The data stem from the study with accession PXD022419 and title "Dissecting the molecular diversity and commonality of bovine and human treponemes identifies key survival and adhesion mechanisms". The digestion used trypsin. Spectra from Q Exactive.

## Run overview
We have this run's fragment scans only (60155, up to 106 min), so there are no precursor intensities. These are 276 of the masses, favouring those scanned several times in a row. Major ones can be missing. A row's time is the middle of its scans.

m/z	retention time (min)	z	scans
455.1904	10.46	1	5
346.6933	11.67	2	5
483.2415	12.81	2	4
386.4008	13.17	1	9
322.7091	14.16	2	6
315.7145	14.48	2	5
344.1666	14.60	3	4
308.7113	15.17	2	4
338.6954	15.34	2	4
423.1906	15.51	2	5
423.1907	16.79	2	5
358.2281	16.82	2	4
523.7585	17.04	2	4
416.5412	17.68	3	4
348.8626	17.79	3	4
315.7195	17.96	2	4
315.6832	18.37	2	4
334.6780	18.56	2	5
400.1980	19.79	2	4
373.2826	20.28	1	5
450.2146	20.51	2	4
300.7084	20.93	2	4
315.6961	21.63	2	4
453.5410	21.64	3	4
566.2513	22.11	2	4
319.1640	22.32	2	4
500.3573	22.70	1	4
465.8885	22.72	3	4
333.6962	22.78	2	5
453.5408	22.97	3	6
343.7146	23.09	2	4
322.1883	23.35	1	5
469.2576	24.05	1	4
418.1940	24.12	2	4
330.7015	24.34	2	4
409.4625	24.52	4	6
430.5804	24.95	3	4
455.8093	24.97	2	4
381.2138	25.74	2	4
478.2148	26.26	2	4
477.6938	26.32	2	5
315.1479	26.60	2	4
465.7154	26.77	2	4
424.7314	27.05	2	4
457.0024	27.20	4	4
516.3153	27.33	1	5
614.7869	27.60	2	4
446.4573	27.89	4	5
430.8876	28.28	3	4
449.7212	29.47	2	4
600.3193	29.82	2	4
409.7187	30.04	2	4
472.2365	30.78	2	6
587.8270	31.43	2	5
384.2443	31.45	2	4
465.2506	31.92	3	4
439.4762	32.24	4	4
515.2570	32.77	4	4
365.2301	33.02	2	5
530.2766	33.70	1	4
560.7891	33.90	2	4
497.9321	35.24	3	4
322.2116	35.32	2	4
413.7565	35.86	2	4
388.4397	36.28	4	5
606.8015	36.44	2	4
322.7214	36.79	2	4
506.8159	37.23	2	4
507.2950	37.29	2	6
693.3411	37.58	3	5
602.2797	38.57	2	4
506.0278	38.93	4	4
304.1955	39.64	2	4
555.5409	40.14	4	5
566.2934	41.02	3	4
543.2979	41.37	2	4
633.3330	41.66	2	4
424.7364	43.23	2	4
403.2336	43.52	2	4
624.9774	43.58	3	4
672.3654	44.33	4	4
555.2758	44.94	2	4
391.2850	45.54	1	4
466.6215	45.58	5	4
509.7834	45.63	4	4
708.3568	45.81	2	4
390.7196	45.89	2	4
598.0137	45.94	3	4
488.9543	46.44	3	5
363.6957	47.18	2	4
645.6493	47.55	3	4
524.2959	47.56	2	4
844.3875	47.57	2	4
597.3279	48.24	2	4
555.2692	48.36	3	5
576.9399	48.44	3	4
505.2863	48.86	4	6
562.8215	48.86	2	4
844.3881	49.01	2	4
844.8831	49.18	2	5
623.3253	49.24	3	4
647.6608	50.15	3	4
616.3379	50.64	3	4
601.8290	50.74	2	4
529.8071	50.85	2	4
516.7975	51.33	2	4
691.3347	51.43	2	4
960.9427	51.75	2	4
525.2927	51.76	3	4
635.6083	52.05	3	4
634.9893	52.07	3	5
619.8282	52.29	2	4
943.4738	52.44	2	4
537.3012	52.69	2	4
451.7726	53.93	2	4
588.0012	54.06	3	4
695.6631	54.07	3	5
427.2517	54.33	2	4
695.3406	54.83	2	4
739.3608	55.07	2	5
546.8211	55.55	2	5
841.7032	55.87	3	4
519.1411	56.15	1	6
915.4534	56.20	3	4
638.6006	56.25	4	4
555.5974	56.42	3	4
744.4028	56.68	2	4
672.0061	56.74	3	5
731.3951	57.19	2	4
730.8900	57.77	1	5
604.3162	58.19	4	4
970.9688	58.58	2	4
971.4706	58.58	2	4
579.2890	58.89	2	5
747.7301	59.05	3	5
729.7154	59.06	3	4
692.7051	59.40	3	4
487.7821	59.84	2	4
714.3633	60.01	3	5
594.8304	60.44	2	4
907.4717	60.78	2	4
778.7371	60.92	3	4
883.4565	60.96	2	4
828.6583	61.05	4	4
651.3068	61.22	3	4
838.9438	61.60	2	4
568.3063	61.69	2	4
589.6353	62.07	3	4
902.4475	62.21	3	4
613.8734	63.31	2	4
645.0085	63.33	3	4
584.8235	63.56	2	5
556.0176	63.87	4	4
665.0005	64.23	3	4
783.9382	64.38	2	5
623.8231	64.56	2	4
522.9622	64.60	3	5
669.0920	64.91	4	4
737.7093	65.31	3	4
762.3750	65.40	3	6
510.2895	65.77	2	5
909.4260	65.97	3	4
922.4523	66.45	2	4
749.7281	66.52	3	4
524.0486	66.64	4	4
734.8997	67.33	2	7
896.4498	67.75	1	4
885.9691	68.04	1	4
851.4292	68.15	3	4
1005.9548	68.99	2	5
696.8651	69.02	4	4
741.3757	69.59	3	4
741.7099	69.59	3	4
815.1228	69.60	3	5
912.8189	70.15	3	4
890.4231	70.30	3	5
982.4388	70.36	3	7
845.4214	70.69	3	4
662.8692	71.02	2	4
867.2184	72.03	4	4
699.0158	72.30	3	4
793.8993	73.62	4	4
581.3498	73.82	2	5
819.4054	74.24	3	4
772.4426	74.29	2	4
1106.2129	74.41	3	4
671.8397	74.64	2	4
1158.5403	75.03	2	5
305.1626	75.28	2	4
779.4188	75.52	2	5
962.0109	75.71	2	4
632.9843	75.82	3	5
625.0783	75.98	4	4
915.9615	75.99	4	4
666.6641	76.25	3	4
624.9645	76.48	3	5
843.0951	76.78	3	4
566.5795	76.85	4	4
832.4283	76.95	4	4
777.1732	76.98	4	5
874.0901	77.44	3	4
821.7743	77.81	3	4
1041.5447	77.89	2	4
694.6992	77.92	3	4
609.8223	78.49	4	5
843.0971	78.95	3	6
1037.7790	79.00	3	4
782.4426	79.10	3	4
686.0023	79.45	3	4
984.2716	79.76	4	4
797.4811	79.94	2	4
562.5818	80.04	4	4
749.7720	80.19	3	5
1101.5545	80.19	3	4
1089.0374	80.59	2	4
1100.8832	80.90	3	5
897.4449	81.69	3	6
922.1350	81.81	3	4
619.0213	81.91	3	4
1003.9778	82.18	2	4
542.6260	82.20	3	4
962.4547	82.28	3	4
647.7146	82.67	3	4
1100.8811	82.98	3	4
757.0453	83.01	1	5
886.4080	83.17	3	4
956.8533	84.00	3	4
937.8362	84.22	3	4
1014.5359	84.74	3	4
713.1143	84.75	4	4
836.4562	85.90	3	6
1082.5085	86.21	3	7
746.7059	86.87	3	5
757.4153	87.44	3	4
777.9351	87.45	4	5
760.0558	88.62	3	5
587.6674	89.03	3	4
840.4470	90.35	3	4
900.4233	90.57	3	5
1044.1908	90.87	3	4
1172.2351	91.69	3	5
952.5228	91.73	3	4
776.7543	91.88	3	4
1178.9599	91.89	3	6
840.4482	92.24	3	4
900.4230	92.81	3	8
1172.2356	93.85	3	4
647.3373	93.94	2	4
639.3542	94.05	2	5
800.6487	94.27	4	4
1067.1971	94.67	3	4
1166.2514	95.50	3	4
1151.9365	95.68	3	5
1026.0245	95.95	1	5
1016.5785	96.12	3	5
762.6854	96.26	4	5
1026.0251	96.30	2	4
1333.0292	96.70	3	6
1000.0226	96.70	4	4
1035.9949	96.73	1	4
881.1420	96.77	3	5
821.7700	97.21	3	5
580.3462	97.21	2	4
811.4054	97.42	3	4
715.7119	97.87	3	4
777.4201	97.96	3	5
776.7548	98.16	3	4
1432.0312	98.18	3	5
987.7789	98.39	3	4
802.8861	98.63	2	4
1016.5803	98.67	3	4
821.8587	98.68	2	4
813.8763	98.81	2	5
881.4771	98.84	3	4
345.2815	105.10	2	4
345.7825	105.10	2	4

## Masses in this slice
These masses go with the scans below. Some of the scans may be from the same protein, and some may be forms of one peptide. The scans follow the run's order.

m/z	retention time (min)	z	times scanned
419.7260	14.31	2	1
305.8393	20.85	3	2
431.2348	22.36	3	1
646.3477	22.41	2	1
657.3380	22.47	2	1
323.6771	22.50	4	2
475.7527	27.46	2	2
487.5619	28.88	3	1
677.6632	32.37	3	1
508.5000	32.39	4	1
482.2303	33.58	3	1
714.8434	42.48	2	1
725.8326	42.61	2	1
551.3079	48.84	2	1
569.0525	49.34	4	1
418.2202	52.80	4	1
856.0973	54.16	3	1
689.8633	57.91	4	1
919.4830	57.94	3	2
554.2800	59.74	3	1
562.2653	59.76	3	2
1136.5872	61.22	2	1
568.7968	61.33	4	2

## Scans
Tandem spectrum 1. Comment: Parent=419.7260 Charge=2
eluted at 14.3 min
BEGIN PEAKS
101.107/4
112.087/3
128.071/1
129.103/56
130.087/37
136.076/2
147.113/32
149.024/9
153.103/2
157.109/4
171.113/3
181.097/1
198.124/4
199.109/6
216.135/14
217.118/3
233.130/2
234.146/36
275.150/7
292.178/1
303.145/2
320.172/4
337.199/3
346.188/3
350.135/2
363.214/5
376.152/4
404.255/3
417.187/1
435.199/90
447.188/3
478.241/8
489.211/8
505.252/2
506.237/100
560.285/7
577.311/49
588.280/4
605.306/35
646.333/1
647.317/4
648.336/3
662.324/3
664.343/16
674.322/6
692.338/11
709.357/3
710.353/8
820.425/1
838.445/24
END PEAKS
Match: RYDAVSK
Certainty: very strong, 99%
Other contenders: none in contention
Protein: Cytochrome C oxidase subunit II (cfpA, A0A0B7GZM6, Treponema phagedenis)
Assigned peaks: 147.113 (y(1) +K) | 234.146 (y(2) +S) | 404.255 (y(4) +AV) | 320.172 (b(2) +RY) | 435.199 (b(3) +D) | 506.237 (b(4) +A) | 605.306 (b(5) +V) | 692.338 (b(6) +S) | 129.103 (y(1)-H2O) | 130.087 (y(1)-NH3) | 216.135 (y(2)-H2O) | 217.118 (y(2)-NH3) | 303.145 (b(2)-NH3) | 417.187 (b(3)-H2O) | 489.211 (b(4)-NH3) | 588.280 (b(5)-NH3) | 674.322 (b(6)-H2O) | 292.178 (a(2)) | 478.241 (a(4)) | 577.311 (a(5)) | 664.343 (a(6)) | 838.445 (precursor) | 171.113 (int(AV)) | 350.135 (int(YDA)) | 101.107 (imm(K)) | 112.087 (imm(R-NH3)) | 136.076 (imm(Y))

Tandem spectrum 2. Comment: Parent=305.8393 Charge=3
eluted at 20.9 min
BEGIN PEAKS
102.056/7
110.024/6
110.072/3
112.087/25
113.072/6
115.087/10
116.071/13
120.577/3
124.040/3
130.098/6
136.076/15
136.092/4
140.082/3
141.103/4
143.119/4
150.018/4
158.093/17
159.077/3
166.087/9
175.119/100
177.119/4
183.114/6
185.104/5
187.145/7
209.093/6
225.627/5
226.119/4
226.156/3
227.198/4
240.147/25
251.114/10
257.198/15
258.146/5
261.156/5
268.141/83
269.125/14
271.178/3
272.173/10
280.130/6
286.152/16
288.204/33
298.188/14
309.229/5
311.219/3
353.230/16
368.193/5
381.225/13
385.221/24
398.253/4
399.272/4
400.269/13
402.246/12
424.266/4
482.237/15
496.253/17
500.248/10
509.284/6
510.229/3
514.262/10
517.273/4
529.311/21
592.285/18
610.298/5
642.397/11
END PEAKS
Match: ERLDNIR
Certainty: weak, 40%
Other contenders: ERIDNLR, weak, 40%; ERLDNLR, very weak, 15%
Mass alone cannot separate the I and L versions.
Protein: Cytochrome C oxidase subunit II (cfpA, A0A0B7GZM6, Treponema phagedenis)
Assigned peaks for the first candidate: 175.119 (y(1) +R) | 288.204 (y(2) +I) | 402.246 (y(3) +N) | 517.273 (y(4) +D) | 286.152 (b(2) +ER) | 514.262 (b(4) +LD) | 158.093 (y(1)-NH3) | 271.178 (y(2)-NH3) | 136.092 (y(2)-NH3++) | 385.221 (y(3)-NH3) | 500.248 (y(4)-NH3) | 268.141 (b(2)-H2O) | 269.125 (b(2)-NH3) | 381.225 (b(3)-H2O) | 496.253 (b(4)-H2O) | 610.298 (b(5)-H2O) | 102.056 (a(1)) | 112.087 (imm(R-NH3))

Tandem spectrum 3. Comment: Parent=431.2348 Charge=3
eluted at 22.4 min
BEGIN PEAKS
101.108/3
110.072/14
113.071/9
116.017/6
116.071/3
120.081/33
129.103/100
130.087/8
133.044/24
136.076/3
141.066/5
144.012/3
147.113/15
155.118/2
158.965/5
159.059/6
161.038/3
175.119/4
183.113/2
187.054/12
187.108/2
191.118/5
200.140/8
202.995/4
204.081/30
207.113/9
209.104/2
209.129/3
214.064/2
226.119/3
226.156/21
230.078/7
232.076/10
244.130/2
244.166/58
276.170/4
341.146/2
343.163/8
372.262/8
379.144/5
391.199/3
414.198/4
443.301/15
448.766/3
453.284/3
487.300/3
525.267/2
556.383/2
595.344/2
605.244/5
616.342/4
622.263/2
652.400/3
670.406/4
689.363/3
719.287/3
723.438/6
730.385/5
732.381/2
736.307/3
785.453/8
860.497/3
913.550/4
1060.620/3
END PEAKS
Match: C(cam)AFKDNLAKPK
Certainty: very strong, 99%
Other contenders: none in contention
Protein: Cytochrome C oxidase subunit II (cfpA, A0A0B7GZM6, Treponema phagedenis)
Assigned peaks: 147.113 (y(1) +K) | 244.166 (y(2) +P) | 372.262 (y(3) +K) | 443.301 (y(4) +A) | 556.383 (y(5) +L) | 785.453 (y(7) +DN) | 913.550 (y(8) +K) | 1060.620 (y(9) +F) | 232.076 (b(2) +C(cam)A) | 379.144 (b(3) +F) | 622.263 (b(5) +KD) | 736.307 (b(6) +N) | 129.103 (y(1)-H2O) | 130.087 (y(1)-NH3) | 226.156 (y(2)-H2O) | 448.766 (y(8)-NH3++) | 214.064 (b(2)-H2O) | 605.244 (b(5)-NH3) | 719.287 (b(6)-NH3) | 133.044 (a(1)) | 204.081 (a(2)) | 200.140 (int(AK)) | 230.078 (int(DN)) | 244.130 (int(KD)) | 276.170 (int(FK)) | 343.163 (int(DNL)) | 391.199 (int(FKD)) | 414.198 (int(DNLA)) | 101.108 (imm(K)) | 120.081 (imm(F))

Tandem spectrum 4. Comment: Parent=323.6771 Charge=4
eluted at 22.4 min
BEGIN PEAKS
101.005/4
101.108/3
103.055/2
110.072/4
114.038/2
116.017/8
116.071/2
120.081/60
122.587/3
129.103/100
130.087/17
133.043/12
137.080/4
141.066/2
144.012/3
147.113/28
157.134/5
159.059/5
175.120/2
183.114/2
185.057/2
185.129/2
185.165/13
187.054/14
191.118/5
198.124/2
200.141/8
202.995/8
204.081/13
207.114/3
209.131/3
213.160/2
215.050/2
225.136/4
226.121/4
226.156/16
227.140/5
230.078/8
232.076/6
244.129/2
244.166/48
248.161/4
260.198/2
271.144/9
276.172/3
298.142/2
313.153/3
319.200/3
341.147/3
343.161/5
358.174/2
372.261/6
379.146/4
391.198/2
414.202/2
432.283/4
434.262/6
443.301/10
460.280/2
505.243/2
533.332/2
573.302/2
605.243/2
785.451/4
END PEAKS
Same neutral mass as scan 3, in a different charge state and at about the same time. Recurring here: scan 3's b(2), b(3), y(1), y(2), y(3), y(4) and y(7).
Match: C(cam)AFKDNLAKPK
Certainty: very strong, 99%
Other contenders: none in contention
Protein: Cytochrome C oxidase subunit II (cfpA, A0A0B7GZM6, Treponema phagedenis)
Assigned peaks: 147.113 (y(1) +K) | 244.166 (y(2) +P) | 122.587 (y(2)++) | 372.261 (y(3) +K) | 443.301 (y(4) +A) | 785.451 (y(7) +DNL) | 232.076 (b(2) +C(cam)A) | 379.146 (b(3) +F) | 129.103 (y(1)-H2O) | 130.087 (y(1)-NH3) | 226.156 (y(2)-H2O) | 227.140 (y(2)-NH3) | 605.243 (b(5)-NH3) | 133.043 (a(1)) | 204.081 (a(2)) | 157.134 (int(LA-CO)) | 185.129 (int(LA)) | 200.141 (int(AK)) | 230.078 (int(DN)) | 244.129 (int(KD)) | 276.172 (int(FK)) | 343.161 (int(DNL)) | 358.174 (int(KDN)) | 391.198 (int(FKD)) | 414.202 (int(DNLA)) | 505.243 (int(FKDN)) | 101.108 (imm(K)) | 120.081 (imm(F))

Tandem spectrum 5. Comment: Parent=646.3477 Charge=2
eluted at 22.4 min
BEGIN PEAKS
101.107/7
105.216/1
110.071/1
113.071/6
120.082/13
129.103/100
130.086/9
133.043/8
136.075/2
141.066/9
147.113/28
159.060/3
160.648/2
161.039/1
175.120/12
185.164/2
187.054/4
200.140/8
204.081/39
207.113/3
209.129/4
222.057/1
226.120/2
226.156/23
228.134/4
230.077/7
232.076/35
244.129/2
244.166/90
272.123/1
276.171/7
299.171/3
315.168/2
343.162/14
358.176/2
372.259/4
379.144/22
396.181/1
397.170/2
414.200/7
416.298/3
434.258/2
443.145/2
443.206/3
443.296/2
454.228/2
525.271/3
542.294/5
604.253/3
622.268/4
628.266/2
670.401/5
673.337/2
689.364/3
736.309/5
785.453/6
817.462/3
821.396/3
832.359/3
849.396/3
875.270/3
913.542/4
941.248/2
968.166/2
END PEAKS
The same neutral mass as scan 4, in a different charge state and at about the same time. Shared peaks include scan 4's b(2), b(3), y(1), y(2), y(3), y(4) and y(7).
Match: C(cam)AFKDNLAKPK
Certainty: very strong, 99%
Other contenders: none in contention
Protein: Cytochrome C oxidase subunit II (cfpA, A0A0B7GZM6, Treponema phagedenis)
Assigned peaks: 147.113 (y(1) +K) | 244.166 (y(2) +P) | 372.259 (y(3) +K) | 443.296 (y(4) +A) | 785.453 (y(7) +DNL) | 913.542 (y(8) +K) | 232.076 (b(2) +C(cam)A) | 379.144 (b(3) +F) | 622.268 (b(5) +KD) | 736.309 (b(6) +N) | 849.396 (b(7) +L) | 129.103 (y(1)-H2O) | 130.086 (y(1)-NH3) | 226.156 (y(2)-H2O) | 604.253 (b(5)-H2O) | 133.043 (a(1)) | 204.081 (a(2)) | 821.396 (a(7)) | 200.140 (int(AK)) | 228.134 (int(NL)) | 230.077 (int(DN)) | 244.129 (int(KD)) | 276.171 (int(FK)) | 299.171 (int(NLA)) | 343.162 (int(DNL)) | 414.200 (int(DNLA)) | 101.107 (imm(K)) | 120.082 (imm(F))

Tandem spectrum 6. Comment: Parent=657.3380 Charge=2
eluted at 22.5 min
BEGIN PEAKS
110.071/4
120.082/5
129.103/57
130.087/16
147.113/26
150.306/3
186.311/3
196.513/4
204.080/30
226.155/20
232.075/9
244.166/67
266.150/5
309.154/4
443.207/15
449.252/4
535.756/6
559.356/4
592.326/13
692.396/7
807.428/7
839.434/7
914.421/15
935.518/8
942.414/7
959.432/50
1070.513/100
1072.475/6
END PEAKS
Compared with scan 3, the neutral mass is about 21.98 Da heavier. Shared peaks include scan 3's b(2), y(1) and y(2). Moved by the same mass: scan 3's y(7) to 807.428, y(8) to 935.518.
Match: C(cam)AFKDNLAKPK and a sodium ion in place of a proton (+21.982 Da), position not fixed by the fragments
Certainty: strong, 90%
Other contenders: none in contention
Protein: Cytochrome C oxidase subunit II (cfpA, A0A0B7GZM6, Treponema phagedenis)
Assigned peaks: 147.113 (y(1) +K) | 244.166 (y(2) +P) | 807.428 (y(7)) | 935.518 (y(8) +K) | 232.075 (b(2) +C(cam)A) | 942.414 (b(8)) | 1070.513 (b(9) +K) | 535.756 (b(9)++) | 129.103 (y(1)-H2O) | 130.087 (y(1)-NH3) | 226.155 (y(2)-H2O) | 204.080 (a(2)) | 914.421 (a(8)) | 120.082 (imm(F))

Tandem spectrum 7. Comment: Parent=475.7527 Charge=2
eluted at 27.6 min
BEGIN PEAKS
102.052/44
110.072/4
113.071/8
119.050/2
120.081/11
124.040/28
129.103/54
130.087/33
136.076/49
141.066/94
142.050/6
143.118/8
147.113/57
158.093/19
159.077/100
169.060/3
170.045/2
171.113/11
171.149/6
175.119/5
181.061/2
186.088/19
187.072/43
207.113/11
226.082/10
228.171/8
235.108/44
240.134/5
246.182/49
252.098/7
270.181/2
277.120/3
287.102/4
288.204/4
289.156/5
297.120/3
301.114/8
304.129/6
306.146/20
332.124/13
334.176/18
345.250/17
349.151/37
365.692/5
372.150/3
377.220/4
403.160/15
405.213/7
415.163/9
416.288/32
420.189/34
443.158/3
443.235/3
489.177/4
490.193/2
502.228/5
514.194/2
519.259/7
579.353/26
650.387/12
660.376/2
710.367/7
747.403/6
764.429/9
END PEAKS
Match: GENAYAVVK
Certainty: very strong, 99%
Other contenders: none in contention
Protein: Cytochrome C oxidase subunit II (cfpA, A0A0B7GZM6, Treponema phagedenis)
Assigned peaks: 147.113 (y(1) +K) | 246.182 (y(2) +V) | 345.250 (y(3) +V) | 416.288 (y(4) +A) | 579.353 (y(5) +Y) | 650.387 (y(6) +A) | 764.429 (y(7) +N) | 187.072 (b(2) +GE) | 301.114 (b(3) +N) | 372.150 (b(4) +A) | 129.103 (y(1)-H2O) | 130.087 (y(1)-NH3) | 228.171 (y(2)-H2O) | 747.403 (y(7)-NH3) | 169.060 (b(2)-H2O) | 159.077 (a(2)) | 143.118 (int(AV-CO)) | 158.093 (int(NA-CO)) | 171.113 (int(AV)) | 186.088 (int(NA)) | 207.113 (int(AY-CO)) | 235.108 (int(AY)) | 270.181 (int(AVV)) | 306.146 (int(AYA)) | 334.176 (int(YAV)) | 349.151 (int(NAY)) | 405.213 (int(AYAV)) | 420.189 (int(NAYA)) | 136.076 (imm(Y))

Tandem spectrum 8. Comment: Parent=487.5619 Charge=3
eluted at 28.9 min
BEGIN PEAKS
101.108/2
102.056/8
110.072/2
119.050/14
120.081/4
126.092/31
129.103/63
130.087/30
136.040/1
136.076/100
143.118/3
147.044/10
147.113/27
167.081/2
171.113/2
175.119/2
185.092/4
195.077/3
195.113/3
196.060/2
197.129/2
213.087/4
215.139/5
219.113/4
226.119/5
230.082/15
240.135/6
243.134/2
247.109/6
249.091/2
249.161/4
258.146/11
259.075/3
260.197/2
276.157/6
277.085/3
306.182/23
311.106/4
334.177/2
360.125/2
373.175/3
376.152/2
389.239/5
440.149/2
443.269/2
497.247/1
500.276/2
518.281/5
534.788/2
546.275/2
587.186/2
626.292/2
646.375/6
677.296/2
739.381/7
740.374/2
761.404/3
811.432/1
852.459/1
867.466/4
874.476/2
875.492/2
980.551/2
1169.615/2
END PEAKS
Match: YM(ox)EM(ox)IDKEIEK
Certainty: very strong, 99%
Other contenders: none in contention
Protein: Cytochrome C oxidase subunit II (cfpA, A0A0B7GZM6, Treponema phagedenis)
Assigned peaks: 147.113 (y(1) +K) | 276.157 (y(2) +E) | 389.239 (y(3) +I) | 518.281 (y(4) +E) | 646.375 (y(5) +K) | 761.404 (y(6) +D) | 874.476 (y(7) +I) | 311.106 (b(2) +YM(ox)) | 440.149 (b(3) +E) | 587.186 (b(4) +M(ox)) | 129.103 (y(1)-H2O) | 130.087 (y(1)-NH3) | 258.146 (y(2)-H2O) | 500.276 (y(4)-H2O) | 247.109 (b(2)-CH4SO) | 376.152 (b(3)-CH4SO) | 215.139 (int(EI-CO)) | 243.134 (int(EI)) | 249.091 (int(M(ox)E-CO)) | 259.075 (int(M(ox)E-H2O)) | 277.085 (int(M(ox)E)) | 373.175 (int(DKE)) | 101.108 (imm(K)) | 102.056 (imm(E)) | 136.076 (imm(Y))

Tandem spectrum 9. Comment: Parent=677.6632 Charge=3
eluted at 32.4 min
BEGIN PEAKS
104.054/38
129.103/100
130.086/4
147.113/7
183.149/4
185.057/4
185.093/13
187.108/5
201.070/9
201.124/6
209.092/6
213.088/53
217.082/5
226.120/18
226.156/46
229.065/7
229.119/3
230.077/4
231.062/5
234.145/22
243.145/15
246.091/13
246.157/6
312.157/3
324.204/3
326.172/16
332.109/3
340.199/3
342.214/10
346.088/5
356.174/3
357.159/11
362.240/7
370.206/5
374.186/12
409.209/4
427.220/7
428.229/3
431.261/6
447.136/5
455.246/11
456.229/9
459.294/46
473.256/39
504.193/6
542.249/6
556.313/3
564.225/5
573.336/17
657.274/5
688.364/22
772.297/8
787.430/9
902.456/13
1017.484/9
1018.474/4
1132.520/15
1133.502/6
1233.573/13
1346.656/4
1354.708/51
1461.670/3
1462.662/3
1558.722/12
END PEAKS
Match: MNKVPDLTDDDVDNPKSK
Certainty: very strong, 99%
Other contenders: none in contention
Protein: Cytochrome C oxidase subunit II (cfpA, A0A0B7GZM6, Treponema phagedenis)
Assigned peaks: 147.113 (y(1) +K) | 234.145 (y(2) +S) | 362.240 (y(3) +K) | 459.294 (y(4) +P) | 573.336 (y(5) +N) | 688.364 (y(6) +D) | 787.430 (y(7) +V) | 902.456 (y(8) +D) | 1017.484 (y(9) +D) | 1132.520 (y(10) +D) | 1233.573 (y(11) +T) | 1346.656 (y(12) +L) | 1461.670 (y(13) +D) | 1558.722 (y(14) +P) | 246.091 (b(2) +MN) | 374.186 (b(3) +K) | 473.256 (b(4) +V) | 129.103 (y(1)-H2O) | 130.086 (y(1)-NH3) | 556.313 (y(5)-NH3) | 229.065 (b(2)-NH3) | 356.174 (b(3)-H2O) | 357.159 (b(3)-NH3) | 455.246 (b(4)-H2O) | 456.229 (b(4)-NH3) | 185.093 (int(PD-CO)) | 201.124 (int(DL-CO)) | 213.088 (int(PD)) | 217.082 (int(TD)) | 226.156 (int(PK)) | 229.119 (int(DL)) | 230.077 (int(DN)) | 231.062 (int(DD)) | 243.145 (int(NK)) | 312.157 (int(VPD)) | 326.172 (int(PDL)) | 332.109 (int(TDD)) | 340.199 (int(NPK)) | 342.214 (int(NKV)) | 346.088 (int(DDD)) | 427.220 (int(PDLT)) | 447.136 (int(TDDD)) | 542.249 (int(PDLTD)) | 657.274 (int(PDLTDD)) | 104.054 (imm(M)) | 1462.662 (y(13) isotope)

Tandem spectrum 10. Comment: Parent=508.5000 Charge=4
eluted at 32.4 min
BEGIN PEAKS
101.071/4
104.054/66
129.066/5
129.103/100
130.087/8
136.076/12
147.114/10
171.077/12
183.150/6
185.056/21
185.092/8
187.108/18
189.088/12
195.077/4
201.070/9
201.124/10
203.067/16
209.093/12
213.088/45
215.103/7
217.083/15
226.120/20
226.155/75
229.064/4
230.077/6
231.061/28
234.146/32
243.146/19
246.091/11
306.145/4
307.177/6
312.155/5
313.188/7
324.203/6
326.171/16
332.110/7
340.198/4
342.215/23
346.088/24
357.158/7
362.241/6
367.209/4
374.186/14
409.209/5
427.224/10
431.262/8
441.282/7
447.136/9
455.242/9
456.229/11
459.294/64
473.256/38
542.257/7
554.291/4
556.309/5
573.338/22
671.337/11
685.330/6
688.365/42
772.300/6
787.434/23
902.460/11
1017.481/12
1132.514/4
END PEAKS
The same neutral mass as scan 9, in a different charge state and at about the same time. Shared peaks include scan 9's y(3), y(4), y(5), y(6), y(7), y(8), y(9) and y(10).
Match: MNKVPDLTDDDVDNPKSK
Certainty: very strong, 99%
Other contenders: none in contention
Protein: Cytochrome C oxidase subunit II (cfpA, A0A0B7GZM6, Treponema phagedenis)
Assigned peaks: 147.114 (y(1) +K) | 234.146 (y(2) +S) | 362.241 (y(3) +K) | 459.294 (y(4) +P) | 573.338 (y(5) +N) | 688.365 (y(6) +D) | 787.434 (y(7) +V) | 902.460 (y(8) +D) | 1017.481 (y(9) +D) | 1132.514 (y(10) +D) | 246.091 (b(2) +MN) | 374.186 (b(3) +K) | 473.256 (b(4) +V) | 685.330 (b(6) +PD) | 129.103 (y(1)-H2O) | 130.087 (y(1)-NH3) | 441.282 (y(4)-H2O) | 556.309 (y(5)-NH3) | 671.337 (y(6)-NH3) | 229.064 (b(2)-NH3) | 357.158 (b(3)-NH3) | 455.242 (b(4)-H2O) | 456.229 (b(4)-NH3) | 185.092 (int(PD-CO)) | 187.108 (int(DV-CO)) | 189.088 (int(TD-CO)) | 203.067 (int(DD-CO)) | 213.088 (int(PD)) | 215.103 (int(DV)) | 217.083 (int(TD)) | 226.155 (int(PK)) | 230.077 (int(DN)) | 231.061 (int(DD)) | 243.146 (int(NK)) | 312.155 (int(VPD)) | 313.188 (int(PKS)) | 326.171 (int(PDL)) | 332.110 (int(TDD)) | 340.198 (int(NPK)) | 342.215 (int(NKV)) | 346.088 (int(DDD)) | 447.136 (int(TDDD)) | 104.054 (imm(M))

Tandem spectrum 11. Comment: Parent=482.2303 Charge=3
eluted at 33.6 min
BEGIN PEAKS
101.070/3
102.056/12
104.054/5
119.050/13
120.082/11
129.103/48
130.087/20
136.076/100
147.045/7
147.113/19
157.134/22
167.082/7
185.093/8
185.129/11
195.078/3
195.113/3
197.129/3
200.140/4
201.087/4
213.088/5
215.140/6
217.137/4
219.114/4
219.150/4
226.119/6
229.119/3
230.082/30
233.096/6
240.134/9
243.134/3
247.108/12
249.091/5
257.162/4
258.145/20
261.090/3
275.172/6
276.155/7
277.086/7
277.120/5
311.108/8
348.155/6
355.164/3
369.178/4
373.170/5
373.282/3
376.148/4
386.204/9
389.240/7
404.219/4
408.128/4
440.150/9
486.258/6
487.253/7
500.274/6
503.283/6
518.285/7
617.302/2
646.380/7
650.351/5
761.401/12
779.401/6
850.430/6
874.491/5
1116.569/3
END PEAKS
Against scan 8, this peptide measures about 15.99 Da lighter. Recurring here: scan 8's b(3), y(1), y(2), y(3), y(4), y(5), y(6) and y(7).
Match: YM(ox)EMIDKEIEK
Certainty: very strong, 99%
Other contenders: none in contention
Protein: Cytochrome C oxidase subunit II (cfpA, A0A0B7GZM6, Treponema phagedenis)
Assigned peaks: 147.113 (y(1) +K) | 276.155 (y(2) +E) | 389.240 (y(3) +I) | 518.285 (y(4) +E) | 646.380 (y(5) +K) | 761.401 (y(6) +D) | 874.491 (y(7) +I) | 311.108 (b(2) +YM(ox)) | 440.150 (b(3) +E) | 129.103 (y(1)-H2O) | 130.087 (y(1)-NH3) | 258.145 (y(2)-H2O) | 500.274 (y(4)-H2O) | 1116.569 (y(9)-H2O) | 247.108 (b(2)-CH4SO) | 408.128 (int(M(ox)EM)) | 486.258 (int(IDKE)) | 102.056 (imm(E)) | 104.054 (imm(M)) | 136.076 (imm(Y))
Looks chimeric with: LAEFVEQK, charge 2, m/z 482.26; its peaks: 185.129 (b(2)) | 275.172 (y(2)) | 503.283 (y(4)) | 650.351 (y(5)) | 779.401 (y(6)) | 850.430 (y(7))

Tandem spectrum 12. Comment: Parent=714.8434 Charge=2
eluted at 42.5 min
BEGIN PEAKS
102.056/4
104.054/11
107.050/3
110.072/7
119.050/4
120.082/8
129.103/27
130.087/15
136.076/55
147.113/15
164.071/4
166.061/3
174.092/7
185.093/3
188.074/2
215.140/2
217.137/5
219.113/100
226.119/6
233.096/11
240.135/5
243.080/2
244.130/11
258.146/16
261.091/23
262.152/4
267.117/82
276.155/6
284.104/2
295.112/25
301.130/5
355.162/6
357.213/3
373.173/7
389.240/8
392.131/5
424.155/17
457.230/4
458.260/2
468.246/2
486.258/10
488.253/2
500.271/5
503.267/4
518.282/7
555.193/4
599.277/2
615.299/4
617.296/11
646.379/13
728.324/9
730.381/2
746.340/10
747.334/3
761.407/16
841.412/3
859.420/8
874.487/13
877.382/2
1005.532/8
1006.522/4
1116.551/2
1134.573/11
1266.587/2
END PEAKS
Against scan 11, this peptide measures about 16.00 Da lighter. Shared peaks include scan 11's y(1), y(2), y(3), y(4), y(5), y(6) and y(7). Shifted by that mass: scan 11's b(2) to 295.112, b(3) to 424.155.
Match: YMEMIDKEIEK
Certainty: very strong, 99%
Other contenders: none in contention
Protein: Cytochrome C oxidase subunit II (cfpA, A0A0B7GZM6, Treponema phagedenis)
Assigned peaks: 147.113 (y(1) +K) | 276.155 (y(2) +E) | 389.240 (y(3) +I) | 518.282 (y(4) +E) | 646.379 (y(5) +K) | 761.407 (y(6) +D) | 874.487 (y(7) +I) | 1005.532 (y(8) +M) | 503.267 (y(8)++) | 1134.573 (y(9) +E) | 295.112 (b(2) +YM) | 424.155 (b(3) +E) | 555.193 (b(4) +M) | 129.103 (y(1)-H2O) | 130.087 (y(1)-NH3) | 258.146 (y(2)-H2O) | 500.271 (y(4)-H2O) | 1116.551 (y(9)-H2O) | 267.117 (a(2)) | 233.096 (int(ME-CO)) | 243.080 (int(ME-H2O)) | 244.130 (int(DK)) | 261.091 (int(ME)) | 355.162 (int(DKE-H2O)) | 357.213 (int(IDK)) | 373.173 (int(DKE)) | 392.131 (int(MEM)) | 486.258 (int(IDKE)) | 488.253 (int(MIDK)) | 102.056 (imm(E)) | 104.054 (imm(M)) | 136.076 (imm(Y))

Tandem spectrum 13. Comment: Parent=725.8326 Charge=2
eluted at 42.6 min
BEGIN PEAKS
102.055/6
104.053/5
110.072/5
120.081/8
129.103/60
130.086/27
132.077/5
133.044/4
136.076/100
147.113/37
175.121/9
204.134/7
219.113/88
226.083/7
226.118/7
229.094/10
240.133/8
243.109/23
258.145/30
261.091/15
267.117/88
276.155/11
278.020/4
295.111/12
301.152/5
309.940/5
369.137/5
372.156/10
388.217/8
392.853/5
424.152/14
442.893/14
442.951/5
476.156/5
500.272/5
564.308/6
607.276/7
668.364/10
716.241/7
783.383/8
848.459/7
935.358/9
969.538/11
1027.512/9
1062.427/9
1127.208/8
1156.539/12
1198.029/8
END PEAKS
Compared with scan 12, this peptide measures about 21.98 Da heavier. Recurring here: scan 12's b(2), b(3), y(1) and y(2). Shifted by that mass: scan 12's y(5) to 668.364, y(6) to 783.383, y(8) to 1027.512.
Match: YMEMIDKEIEK with a sodium ion in place of a proton (+21.982 Da); the site is not settled
Certainty: strong, 90%
Other contenders: none in contention
Protein: Cytochrome C oxidase subunit II (cfpA, A0A0B7GZM6, Treponema phagedenis)
Assigned peaks: 147.113 (y(1) +K) | 276.155 (y(2) +E) | 668.364 (y(5) +KE(na)I) | 783.383 (y(6) +D) | 1027.512 (y(8) +MI) | 295.111 (b(2) +YM) | 424.152 (b(3) +E) | 1062.427 (b(8)) | 129.103 (y(1)-H2O) | 130.086 (y(1)-NH3) | 258.145 (y(2)-H2O) | 267.117 (a(2)) | 261.091 (int(ME)) | 102.055 (imm(E)) | 104.053 (imm(M)) | 136.076 (imm(Y))

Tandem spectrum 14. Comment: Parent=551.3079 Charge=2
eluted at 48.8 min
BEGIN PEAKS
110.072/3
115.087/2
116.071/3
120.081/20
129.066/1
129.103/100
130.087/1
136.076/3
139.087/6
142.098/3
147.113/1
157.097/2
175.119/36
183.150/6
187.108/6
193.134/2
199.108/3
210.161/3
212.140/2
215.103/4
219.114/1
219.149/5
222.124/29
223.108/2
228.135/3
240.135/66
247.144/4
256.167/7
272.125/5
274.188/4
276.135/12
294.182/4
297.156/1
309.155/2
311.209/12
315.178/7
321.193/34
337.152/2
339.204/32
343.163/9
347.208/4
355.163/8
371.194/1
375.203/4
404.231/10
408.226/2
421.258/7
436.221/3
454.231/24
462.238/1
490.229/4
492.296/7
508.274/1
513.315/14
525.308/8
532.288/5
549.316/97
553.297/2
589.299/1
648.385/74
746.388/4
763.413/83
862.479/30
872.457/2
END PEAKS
Match: (pyro)-QKVDVGAFVR
Certainty: very strong, 99%
Other contenders: none in contention
Protein: Cytochrome C oxidase subunit II (cfpA, A0A0B7GZM6, Treponema phagedenis)
Assigned peaks: 175.119 (y(1) +R) | 274.188 (y(2) +V) | 421.258 (y(3) +F) | 492.296 (y(4) +A) | 549.316 (y(5) +G) | 648.385 (y(6) +V) | 763.413 (y(7) +D) | 862.479 (y(8) +V) | 240.135 (b(2) +(pyro)-QK) | 339.204 (b(3) +V) | 454.231 (b(4) +D) | 553.297 (b(5) +V) | 404.231 (y(3)-NH3) | 532.288 (y(5)-NH3) | 746.388 (y(7)-NH3) | 222.124 (b(2)-H2O) | 223.108 (b(2)-NH3) | 321.193 (b(3)-H2O) | 436.221 (b(4)-H2O) | 212.140 (a(2)) | 311.209 (a(3)) | 525.308 (a(5)) | 129.066 (int(GA)) | 129.103 (int(VG-CO)) | 157.097 (int(VG)) | 187.108 (int(VD-CO)) | 215.103 (int(VD)) | 219.114 (int(AF)) | 219.149 (int(FV-CO)) | 228.135 (int(VGA)) | 247.144 (int(FV)) | 272.125 (int(DVG)) | 276.135 (int(GAF)) | 343.163 (int(DVGA)) | 371.194 (int(VDVG)) | 375.203 (int(VGAF)) | 120.081 (imm(F))

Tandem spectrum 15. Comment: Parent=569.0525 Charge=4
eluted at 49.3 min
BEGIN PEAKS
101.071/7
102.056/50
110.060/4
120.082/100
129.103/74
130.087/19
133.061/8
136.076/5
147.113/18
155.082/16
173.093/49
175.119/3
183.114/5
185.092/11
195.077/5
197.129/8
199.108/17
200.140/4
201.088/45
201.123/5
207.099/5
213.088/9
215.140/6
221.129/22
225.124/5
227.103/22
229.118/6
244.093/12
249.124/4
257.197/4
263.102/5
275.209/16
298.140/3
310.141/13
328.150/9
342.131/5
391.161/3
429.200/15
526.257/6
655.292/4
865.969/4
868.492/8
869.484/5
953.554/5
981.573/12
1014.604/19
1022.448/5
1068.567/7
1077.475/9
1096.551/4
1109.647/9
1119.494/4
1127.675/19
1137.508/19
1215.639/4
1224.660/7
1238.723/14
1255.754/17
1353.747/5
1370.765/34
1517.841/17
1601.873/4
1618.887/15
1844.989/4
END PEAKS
Match: AEIDPETFDQLNIRENLKK
Certainty: weak, 50%
Other contenders: AEIDPETFDQLNIRENIKK, weak, 50%
Mass alone cannot separate the I and L versions.
Protein: Cytochrome C oxidase subunit II (cfpA, A0A0B7GZM6, Treponema phagedenis)
Assigned peaks for the first candidate: 147.113 (y(1) +K) | 275.209 (y(2) +K) | 1014.604 (y(8)) | 1127.675 (y(9) +L) | 1255.754 (y(10) +Q) | 1370.765 (y(11) +D) | 1517.841 (y(12) +F) | 1618.887 (y(13) +T) | 1844.989 (y(15) +PE) | 201.088 (b(2) +AE) | 429.200 (b(4) +ID) | 526.257 (b(5) +P) | 655.292 (b(6) +E) | 129.103 (y(1)-H2O) | 130.087 (y(1)-NH3) | 257.197 (y(2)-H2O) | 1238.723 (y(10)-NH3) | 1353.747 (y(11)-NH3) | 1601.873 (y(13)-NH3) | 865.969 (y(14)-NH3++) | 173.093 (a(2)) | 185.092 (int(DP-CO)) | 199.108 (int(PE-CO)) | 201.123 (int(ID-CO)) | 213.088 (int(DP)) | 221.129 (int(TF-CO)) | 227.103 (int(PE)) | 229.118 (int(ID)) | 244.093 (int(DQ)) | 249.124 (int(TF)) | 263.102 (int(FD)) | 310.141 (int(PET-H2O)) | 328.150 (int(PET)) | 342.131 (int(DPE)) | 391.161 (int(FDQ)) | 101.071 (imm(Q)) | 102.056 (imm(E)) | 120.082 (imm(F))

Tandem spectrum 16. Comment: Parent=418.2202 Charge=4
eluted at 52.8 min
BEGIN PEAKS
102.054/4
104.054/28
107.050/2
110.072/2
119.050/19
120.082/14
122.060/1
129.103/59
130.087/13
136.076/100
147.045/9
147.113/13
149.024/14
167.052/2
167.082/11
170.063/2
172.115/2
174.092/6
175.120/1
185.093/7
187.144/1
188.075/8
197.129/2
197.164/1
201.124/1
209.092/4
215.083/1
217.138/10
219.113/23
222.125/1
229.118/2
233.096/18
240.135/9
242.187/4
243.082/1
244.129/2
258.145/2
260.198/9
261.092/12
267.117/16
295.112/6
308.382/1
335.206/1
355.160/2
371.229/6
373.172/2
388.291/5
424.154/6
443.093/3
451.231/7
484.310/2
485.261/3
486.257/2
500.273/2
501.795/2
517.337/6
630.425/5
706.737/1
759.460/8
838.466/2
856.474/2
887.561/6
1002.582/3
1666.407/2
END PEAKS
Against scan 12, the neutral mass is about 241.18 Da heavier. Recurring here: that scan's b(2), b(3) and y(1). Shifted by that mass: scan 12's y(2) to 517.337 (y(4) here), y(3) to 630.425 (y(5) here), y(4) to 759.460 (y(6) here), y(5) to 887.561 (y(7) here), y(6) to 1002.582 (y(8) here).
Match: YMEMIDKEIEKLK
Certainty: very strong, 99%
Other contenders: none in contention
Protein: Cytochrome C oxidase subunit II (cfpA, A0A0B7GZM6, Treponema phagedenis)
Assigned peaks: 147.113 (y(1) +K) | 260.198 (y(2) +L) | 388.291 (y(3) +K) | 517.337 (y(4) +E) | 630.425 (y(5) +I) | 759.460 (y(6) +E) | 887.561 (y(7) +K) | 1002.582 (y(8) +D) | 501.795 (y(8)++) | 295.112 (b(2) +YM) | 424.154 (b(3) +E) | 129.103 (y(1)-H2O) | 130.087 (y(1)-NH3) | 242.187 (y(2)-H2O) | 371.229 (y(6)-H2O++) | 267.117 (a(2)) | 201.124 (int(ID-CO)) | 229.118 (int(ID)) | 233.096 (int(ME-CO)) | 240.135 (int(KE-H2O)) | 243.082 (int(ME-H2O)) | 244.129 (int(DK)) | 258.145 (int(KE)) | 261.092 (int(ME)) | 355.160 (int(DKE-H2O)) | 373.172 (int(DKE)) | 486.257 (int(IDKE)) | 500.273 (int(KEIE)) | 104.054 (imm(M)) | 136.076 (imm(Y))

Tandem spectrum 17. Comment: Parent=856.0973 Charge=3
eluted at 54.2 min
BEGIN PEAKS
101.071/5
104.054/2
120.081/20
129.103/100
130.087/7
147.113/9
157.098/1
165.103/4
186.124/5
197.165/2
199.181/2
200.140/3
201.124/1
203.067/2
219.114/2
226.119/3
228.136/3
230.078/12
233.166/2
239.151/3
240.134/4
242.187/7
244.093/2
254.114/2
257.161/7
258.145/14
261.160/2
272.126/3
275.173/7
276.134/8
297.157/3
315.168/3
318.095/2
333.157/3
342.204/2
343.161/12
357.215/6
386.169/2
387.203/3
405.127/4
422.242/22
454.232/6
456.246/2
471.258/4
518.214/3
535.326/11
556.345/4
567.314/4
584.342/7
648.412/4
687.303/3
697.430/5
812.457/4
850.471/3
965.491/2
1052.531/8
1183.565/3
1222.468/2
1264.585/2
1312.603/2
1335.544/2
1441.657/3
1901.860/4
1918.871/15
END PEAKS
Match: LKDNLIDQGKEEMSDSDIIFQK
Certainty: very strong, 99%
Other contenders: none in contention
Protein: Cytochrome C oxidase subunit II (cfpA, A0A0B7GZM6, Treponema phagedenis)
Assigned peaks: 147.113 (y(1) +K) | 275.173 (y(2) +Q) | 422.242 (y(3) +F) | 535.326 (y(4) +I) | 648.412 (y(5) +I) | 850.471 (y(7) +SD) | 965.491 (y(8) +D) | 1052.531 (y(9) +S) | 1183.565 (y(10) +M) | 1312.603 (y(11) +E) | 1441.657 (y(12) +E) | 242.187 (b(2) +LK) | 357.215 (b(3) +D) | 471.258 (b(4) +N) | 584.342 (b(5) +L) | 697.430 (b(6) +I) | 812.457 (b(7) +D) | 1918.871 (b(17)) | 129.103 (y(1)-H2O) | 130.087 (y(1)-NH3) | 257.161 (y(2)-H2O) | 258.145 (y(2)-NH3) | 454.232 (b(4)-NH3) | 567.314 (b(5)-NH3) | 1901.860 (b(17)-NH3) | 556.345 (a(5)) | 186.124 (int(GK)) | 200.140 (int(NL-CO)) | 203.067 (int(SD)) | 228.136 (int(NL)) | 230.078 (int(DN)) | 233.166 (int(IF-CO)) | 244.093 (int(DQ)) | 261.160 (int(IF)) | 276.134 (int(FQ)) | 297.157 (int(GKE-H2O)) | 315.168 (int(GKE)) | 318.095 (int(DSD)) | 342.204 (int(LID)) | 343.161 (int(DNL)) | 405.127 (int(SDSD)) | 456.246 (int(DNLI)) | 101.071 (imm(Q)) | 104.054 (imm(M)) | 120.081 (imm(F))

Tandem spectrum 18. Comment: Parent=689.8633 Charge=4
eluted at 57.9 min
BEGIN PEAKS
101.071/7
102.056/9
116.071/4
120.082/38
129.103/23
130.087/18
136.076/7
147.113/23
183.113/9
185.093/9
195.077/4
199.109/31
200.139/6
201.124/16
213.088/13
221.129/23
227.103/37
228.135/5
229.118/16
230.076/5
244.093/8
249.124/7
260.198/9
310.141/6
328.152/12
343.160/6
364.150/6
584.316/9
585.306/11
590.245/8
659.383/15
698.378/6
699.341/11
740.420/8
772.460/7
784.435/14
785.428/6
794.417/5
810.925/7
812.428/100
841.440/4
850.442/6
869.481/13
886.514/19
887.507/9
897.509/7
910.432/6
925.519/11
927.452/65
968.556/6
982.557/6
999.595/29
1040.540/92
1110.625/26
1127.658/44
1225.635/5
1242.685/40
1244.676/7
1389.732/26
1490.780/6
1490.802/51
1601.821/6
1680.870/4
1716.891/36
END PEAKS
Match: IDNLRAEIDPETFDQLNIRENIK
Certainty: very strong, 99%
Other contenders: none in contention
Protein: Cytochrome C oxidase subunit II (cfpA, A0A0B7GZM6, Treponema phagedenis)
Assigned peaks: 147.113 (y(1) +K) | 260.198 (y(2) +I) | 659.383 (y(5) +REN) | 772.460 (y(6) +I) | 886.514 (y(7) +N) | 999.595 (y(8) +L) | 1127.658 (y(9) +Q) | 1242.685 (y(10) +D) | 1490.802 (y(12) +TF) | 1716.891 (y(14) +PE) | 229.118 (b(2) +ID) | 343.160 (b(3) +N) | 812.428 (b(7)) | 925.519 (b(8) +I) | 1040.540 (b(9) +D) | 129.103 (y(1)-H2O) | 130.087 (y(1)-NH3) | 869.481 (y(7)-NH3) | 982.557 (y(8)-NH3) | 1110.625 (y(9)-NH3) | 1601.821 (y(13)-H2O) | 850.442 (y(14)-NH3++) | 794.417 (b(7)-H2O) | 927.452 (b(16)-NH3++) | 201.124 (a(2)) | 784.435 (a(7)) | 185.093 (int(DP-CO)) | 199.109 (int(PE-CO)) | 200.139 (int(NL-CO)) | 213.088 (int(DP)) | 221.129 (int(TF-CO)) | 227.103 (int(PE)) | 228.135 (int(NL)) | 230.076 (int(DN)) | 244.093 (int(DQ)) | 249.124 (int(TF)) | 310.141 (int(PET-H2O)) | 328.152 (int(PET)) | 364.150 (int(TFD)) | 590.245 (int(PETFD)) | 101.071 (imm(Q)) | 102.056 (imm(E)) | 120.082 (imm(F))

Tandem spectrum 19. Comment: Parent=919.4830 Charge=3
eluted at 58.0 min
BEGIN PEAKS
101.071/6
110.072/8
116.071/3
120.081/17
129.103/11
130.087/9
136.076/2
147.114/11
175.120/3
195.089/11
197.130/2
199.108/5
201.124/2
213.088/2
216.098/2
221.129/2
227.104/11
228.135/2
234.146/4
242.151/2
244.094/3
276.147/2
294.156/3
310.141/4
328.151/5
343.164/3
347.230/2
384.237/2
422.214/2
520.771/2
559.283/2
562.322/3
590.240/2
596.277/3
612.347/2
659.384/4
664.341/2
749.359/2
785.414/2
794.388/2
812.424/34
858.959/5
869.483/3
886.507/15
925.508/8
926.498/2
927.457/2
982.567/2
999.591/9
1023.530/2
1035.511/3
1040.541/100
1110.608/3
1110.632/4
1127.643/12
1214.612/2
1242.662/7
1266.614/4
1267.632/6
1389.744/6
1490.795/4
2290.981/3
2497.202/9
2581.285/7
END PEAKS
The same neutral mass as scan 18, in a different charge state and at about the same time. Recurring here: scan 18's b(9), y(1), y(5), y(7), y(8), y(9), y(10) and y(12).
Match: IDNLRAEIDPETFDQLNIRENIK
Certainty: very strong, 99%
Other contenders: none in contention
Protein: Cytochrome C oxidase subunit II (cfpA, A0A0B7GZM6, Treponema phagedenis)
Assigned peaks: 147.114 (y(1) +K) | 659.384 (y(5)) | 886.507 (y(7) +NI) | 999.591 (y(8) +L) | 1127.643 (y(9) +Q) | 1242.662 (y(10) +D) | 1389.744 (y(11) +F) | 1490.795 (y(12) +T) | 858.959 (y(14)++ +PE) | 343.164 (b(3) +IDN) | 612.347 (b(5) +LR) | 812.424 (b(7) +AE) | 925.508 (b(8) +I) | 1040.541 (b(9) +D) | 520.771 (b(9)++) | 1266.614 (b(11) +PE) | 2497.202 (b(21)) | 129.103 (y(1)-H2O) | 130.087 (y(1)-NH3) | 869.483 (y(7)-NH3) | 982.567 (y(8)-NH3) | 1110.632 (y(9)-NH3) | 1023.530 (b(9)-NH3) | 749.359 (b(13)-NH3++) | 927.457 (b(16)-NH3++) | 201.124 (a(2)) | 199.108 (int(PE-CO)) | 213.088 (int(DP)) | 216.098 (int(DQ-CO)) | 227.104 (int(PE)) | 228.135 (int(NL)) | 242.151 (int(QL)) | 244.094 (int(DQ)) | 310.141 (int(PET-H2O)) | 328.151 (int(PET)) | 384.237 (int(NLR)) | 590.240 (int(PETFD)) | 101.071 (imm(Q)) | 120.081 (imm(F))

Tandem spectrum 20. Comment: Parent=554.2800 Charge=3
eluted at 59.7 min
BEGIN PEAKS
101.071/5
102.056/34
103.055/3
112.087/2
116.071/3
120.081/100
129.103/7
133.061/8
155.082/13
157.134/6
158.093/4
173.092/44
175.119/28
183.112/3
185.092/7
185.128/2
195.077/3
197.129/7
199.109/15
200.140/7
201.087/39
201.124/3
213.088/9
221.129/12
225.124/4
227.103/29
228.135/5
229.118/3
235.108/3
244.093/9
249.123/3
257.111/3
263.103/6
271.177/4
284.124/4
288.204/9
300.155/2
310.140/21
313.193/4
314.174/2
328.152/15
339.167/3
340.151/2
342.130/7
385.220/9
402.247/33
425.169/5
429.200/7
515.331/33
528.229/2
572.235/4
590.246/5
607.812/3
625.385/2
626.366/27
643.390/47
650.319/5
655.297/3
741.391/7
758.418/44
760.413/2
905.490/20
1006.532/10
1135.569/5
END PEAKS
Match: AEIDPETFDQLNIR
Certainty: very strong, 99%
Other contenders: none in contention
Protein: Cytochrome C oxidase subunit II (cfpA, A0A0B7GZM6, Treponema phagedenis)
Assigned peaks: 175.119 (y(1) +R) | 288.204 (y(2) +I) | 402.247 (y(3) +N) | 515.331 (y(4) +L) | 643.390 (y(5) +Q) | 758.418 (y(6) +D) | 905.490 (y(7) +F) | 1006.532 (y(8) +T) | 1135.569 (y(9) +E) | 201.087 (b(2) +AE) | 314.174 (b(3) +I) | 429.200 (b(4) +D) | 655.297 (b(6) +PE) | 158.093 (y(1)-NH3) | 271.177 (y(2)-NH3) | 385.220 (y(3)-NH3) | 626.366 (y(5)-NH3) | 741.391 (y(6)-NH3) | 607.812 (y(10)-H2O++) | 173.092 (a(2)) | 185.092 (int(DP-CO)) | 199.109 (int(PE-CO)) | 200.140 (int(LN-CO)) | 201.124 (int(ID-CO)) | 213.088 (int(DP)) | 221.129 (int(TF-CO)) | 227.103 (int(PE)) | 228.135 (int(LN)) | 229.118 (int(ID)) | 235.108 (int(FD-CO)) | 244.093 (int(DQ)) | 249.123 (int(TF)) | 263.103 (int(FD)) | 310.140 (int(PET-H2O)) | 328.152 (int(PET)) | 342.130 (int(DPE)) | 590.246 (int(PETFD)) | 101.071 (imm(Q)) | 102.056 (imm(E)) | 112.087 (imm(R-NH3)) | 120.081 (imm(F))

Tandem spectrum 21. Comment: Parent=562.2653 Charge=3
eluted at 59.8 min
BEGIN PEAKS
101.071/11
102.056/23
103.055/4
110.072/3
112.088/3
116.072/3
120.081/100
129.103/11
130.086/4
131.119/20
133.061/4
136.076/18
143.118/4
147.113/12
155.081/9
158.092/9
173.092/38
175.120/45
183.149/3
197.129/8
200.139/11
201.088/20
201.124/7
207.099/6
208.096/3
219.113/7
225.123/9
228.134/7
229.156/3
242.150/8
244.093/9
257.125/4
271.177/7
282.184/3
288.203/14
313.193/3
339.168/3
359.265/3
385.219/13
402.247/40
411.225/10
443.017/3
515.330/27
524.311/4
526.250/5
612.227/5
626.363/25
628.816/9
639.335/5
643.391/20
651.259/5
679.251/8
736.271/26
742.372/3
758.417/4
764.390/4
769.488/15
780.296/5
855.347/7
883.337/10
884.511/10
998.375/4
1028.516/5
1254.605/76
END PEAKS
Compared with scan 20, this peptide measures about 23.96 Da heavier. Shared peaks include scan 20's b(2), y(1), y(2), y(3), y(4), y(5) and y(6). Moved by the same mass: that scan's b(6) to 679.251.
Match: AEIDPETFDQLNIR with an aluminium ion in place of three protons (+23.958 Da) (unlocalised)
Certainty: strong, 90%
Other contenders: none in contention
Protein: Cytochrome C oxidase subunit II (cfpA, A0A0B7GZM6, Treponema phagedenis)
Assigned peaks: 175.120 (y(1) +R) | 288.203 (y(2) +I) | 402.247 (y(3) +N) | 515.330 (y(4) +L) | 643.391 (y(5) +Q) | 758.417 (y(6) +D) | 201.088 (b(2) +AE) | 526.250 (b(5) +IDP) | 679.251 (b(6) +E(al)) | 780.296 (b(7) +T) | 158.092 (y(1)-NH3) | 271.177 (y(2)-NH3) | 385.219 (y(3)-NH3) | 626.363 (y(5)-NH3) | 173.092 (a(2)) | 651.259 (a(6)) | 200.139 (int(LN-CO)) | 228.134 (int(LN)) | 242.150 (int(QL)) | 244.093 (int(DQ)) | 101.071 (imm(Q)) | 102.056 (imm(E)) | 112.088 (imm(R-NH3)) | 120.081 (imm(F))

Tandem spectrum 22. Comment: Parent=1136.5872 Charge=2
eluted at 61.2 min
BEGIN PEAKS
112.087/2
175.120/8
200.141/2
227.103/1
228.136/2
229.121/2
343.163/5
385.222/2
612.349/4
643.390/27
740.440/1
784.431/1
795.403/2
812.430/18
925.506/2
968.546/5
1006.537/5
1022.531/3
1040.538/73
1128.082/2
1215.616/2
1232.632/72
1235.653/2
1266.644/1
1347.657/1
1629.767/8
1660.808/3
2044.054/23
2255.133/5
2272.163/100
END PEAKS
Against scan 18, the neutral mass is about 484.26 Da lighter. Shared peaks include scan 18's b(2), b(3), b(7), b(8) and b(9). Shifted by that mass: scan 18's y(5) to 175.120 (y(1) here), y(9) to 643.390 (y(5) here), y(12) to 1006.537 (y(8) here), y(14) to 1232.632 (y(10) here).
Match: IDNLRAEIDPETFDQLNIR
Certainty: very strong, 99%
Other contenders: none in contention
Protein: Cytochrome C oxidase subunit II (cfpA, A0A0B7GZM6, Treponema phagedenis)
Assigned peaks: 175.120 (y(1) +R) | 643.390 (y(5)) | 1006.537 (y(8) +TFD) | 1232.632 (y(10) +PE) | 1347.657 (y(11) +D) | 795.403 (y(13)++ +EI) | 1660.808 (y(14) +A) | 2044.054 (y(17) +NLR) | 1022.531 (y(17)++) | 229.121 (b(2) +ID) | 343.163 (b(3) +N) | 612.349 (b(5) +LR) | 812.430 (b(7) +AE) | 925.506 (b(8) +I) | 1040.538 (b(9) +D) | 1266.644 (b(11) +PE) | 1629.767 (b(14) +TFD) | 385.222 (y(3)-NH3) | 1215.616 (y(10)-NH3) | 784.431 (a(7)) | 1128.082 (precursor-NH3++) | 2272.163 (precursor) | 200.141 (int(NL-CO)) | 227.103 (int(PE)) | 228.136 (int(NL)) | 112.087 (imm(R-NH3))

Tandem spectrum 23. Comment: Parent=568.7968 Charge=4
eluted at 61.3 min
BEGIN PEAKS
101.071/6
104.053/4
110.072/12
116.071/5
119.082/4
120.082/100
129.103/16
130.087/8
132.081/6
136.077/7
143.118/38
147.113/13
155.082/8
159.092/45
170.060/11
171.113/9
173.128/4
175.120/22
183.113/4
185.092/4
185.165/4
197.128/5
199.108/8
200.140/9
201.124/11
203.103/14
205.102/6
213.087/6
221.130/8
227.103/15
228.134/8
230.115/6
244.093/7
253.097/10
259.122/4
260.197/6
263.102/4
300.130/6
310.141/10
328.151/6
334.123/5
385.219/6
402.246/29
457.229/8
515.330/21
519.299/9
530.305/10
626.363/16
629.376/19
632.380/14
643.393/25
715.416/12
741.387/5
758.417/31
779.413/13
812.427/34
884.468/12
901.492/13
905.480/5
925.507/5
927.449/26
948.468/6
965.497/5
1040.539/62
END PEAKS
Same neutral mass as scan 22, in a different charge state and at about the same time. Shared peaks include that scan's b(7), b(8), b(9), y(1) and y(5).
Match: IDNLRAEIDPETFDQLNIR
Certainty: very strong, 99%
Other contenders: none in contention
Protein: Cytochrome C oxidase subunit II (cfpA, A0A0B7GZM6, Treponema phagedenis)
Assigned peaks: 175.120 (y(1) +R) | 402.246 (y(3) +NI) | 515.330 (y(4) +L) | 643.393 (y(5) +Q) | 758.417 (y(6) +D) | 905.480 (y(7) +F) | 965.497 (y(16)++) | 812.427 (b(7)) | 925.507 (b(8) +I) | 1040.539 (b(9) +D) | 385.219 (y(3)-NH3) | 626.363 (y(5)-NH3) | 741.387 (y(6)-NH3) | 927.449 (b(16)-NH3++) | 201.124 (a(2)) | 185.092 (int(DP-CO)) | 199.108 (int(PE-CO)) | 200.140 (int(NL-CO)) | 213.087 (int(DP)) | 227.103 (int(PE)) | 228.134 (int(NL)) | 244.093 (int(DQ)) | 263.102 (int(FD)) | 310.141 (int(PET-H2O)) | 328.151 (int(PET)) | 101.071 (imm(Q)) | 120.082 (imm(F))

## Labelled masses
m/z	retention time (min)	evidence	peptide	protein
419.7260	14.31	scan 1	RYDAVSK	cfpA
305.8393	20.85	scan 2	ERLDNIR (I or L uncertain)	cfpA
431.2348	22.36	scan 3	C(cam)AFKDNLAKPK	cfpA
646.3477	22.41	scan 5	C(cam)AFKDNLAKPK	cfpA
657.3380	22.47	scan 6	C(cam)AFKDNLAKPK, carrying a sodium ion in place of a proton (+21.982 Da) at an undetermined site	cfpA
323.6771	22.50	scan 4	C(cam)AFKDNLAKPK	cfpA
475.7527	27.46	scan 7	GENAYAVVK	cfpA
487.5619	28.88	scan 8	YM(ox)EM(ox)IDKEIEK	cfpA
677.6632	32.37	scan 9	MNKVPDLTDDDVDNPKSK	cfpA
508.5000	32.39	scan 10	MNKVPDLTDDDVDNPKSK	cfpA
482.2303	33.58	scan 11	YM(ox)EMIDKEIEK	cfpA
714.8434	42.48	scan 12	YMEMIDKEIEK	cfpA
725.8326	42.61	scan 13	YMEMIDKEIEK, carrying a sodium ion in place of a proton (+21.982 Da) at an undetermined site	cfpA
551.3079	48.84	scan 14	(pyro)-QKVDVGAFVR	cfpA
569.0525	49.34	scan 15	AEIDPETFDQLNIRENLKK (I or L uncertain)	cfpA
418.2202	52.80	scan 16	YMEMIDKEIEKLK	cfpA
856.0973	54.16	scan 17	LKDNLIDQGKEEMSDSDIIFQK	cfpA
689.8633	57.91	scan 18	IDNLRAEIDPETFDQLNIRENIK	cfpA
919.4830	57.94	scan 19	IDNLRAEIDPETFDQLNIRENIK	cfpA
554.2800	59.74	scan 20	AEIDPETFDQLNIR	cfpA
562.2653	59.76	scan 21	AEIDPETFDQLNIR and an aluminium ion in place of three protons (+23.958 Da), position not fixed by the fragments	cfpA
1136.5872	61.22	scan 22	IDNLRAEIDPETFDQLNIR	cfpA
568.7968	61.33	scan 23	IDNLRAEIDPETFDQLNIR	cfpA

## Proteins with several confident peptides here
- Scans 1, 2, 3, 4, 5, 6, 7, 8, 9, 10, 11, 12, 13, 14, 15, 16, 17, 18, 19, 20, 21, 22 and 23: 13 peptides of Cytochrome C oxidase subunit II (cfpA, A0A0B7GZM6, Treponema phagedenis). These scans cover residues 172-201, 240-297 and 301-326 of its 679 residues.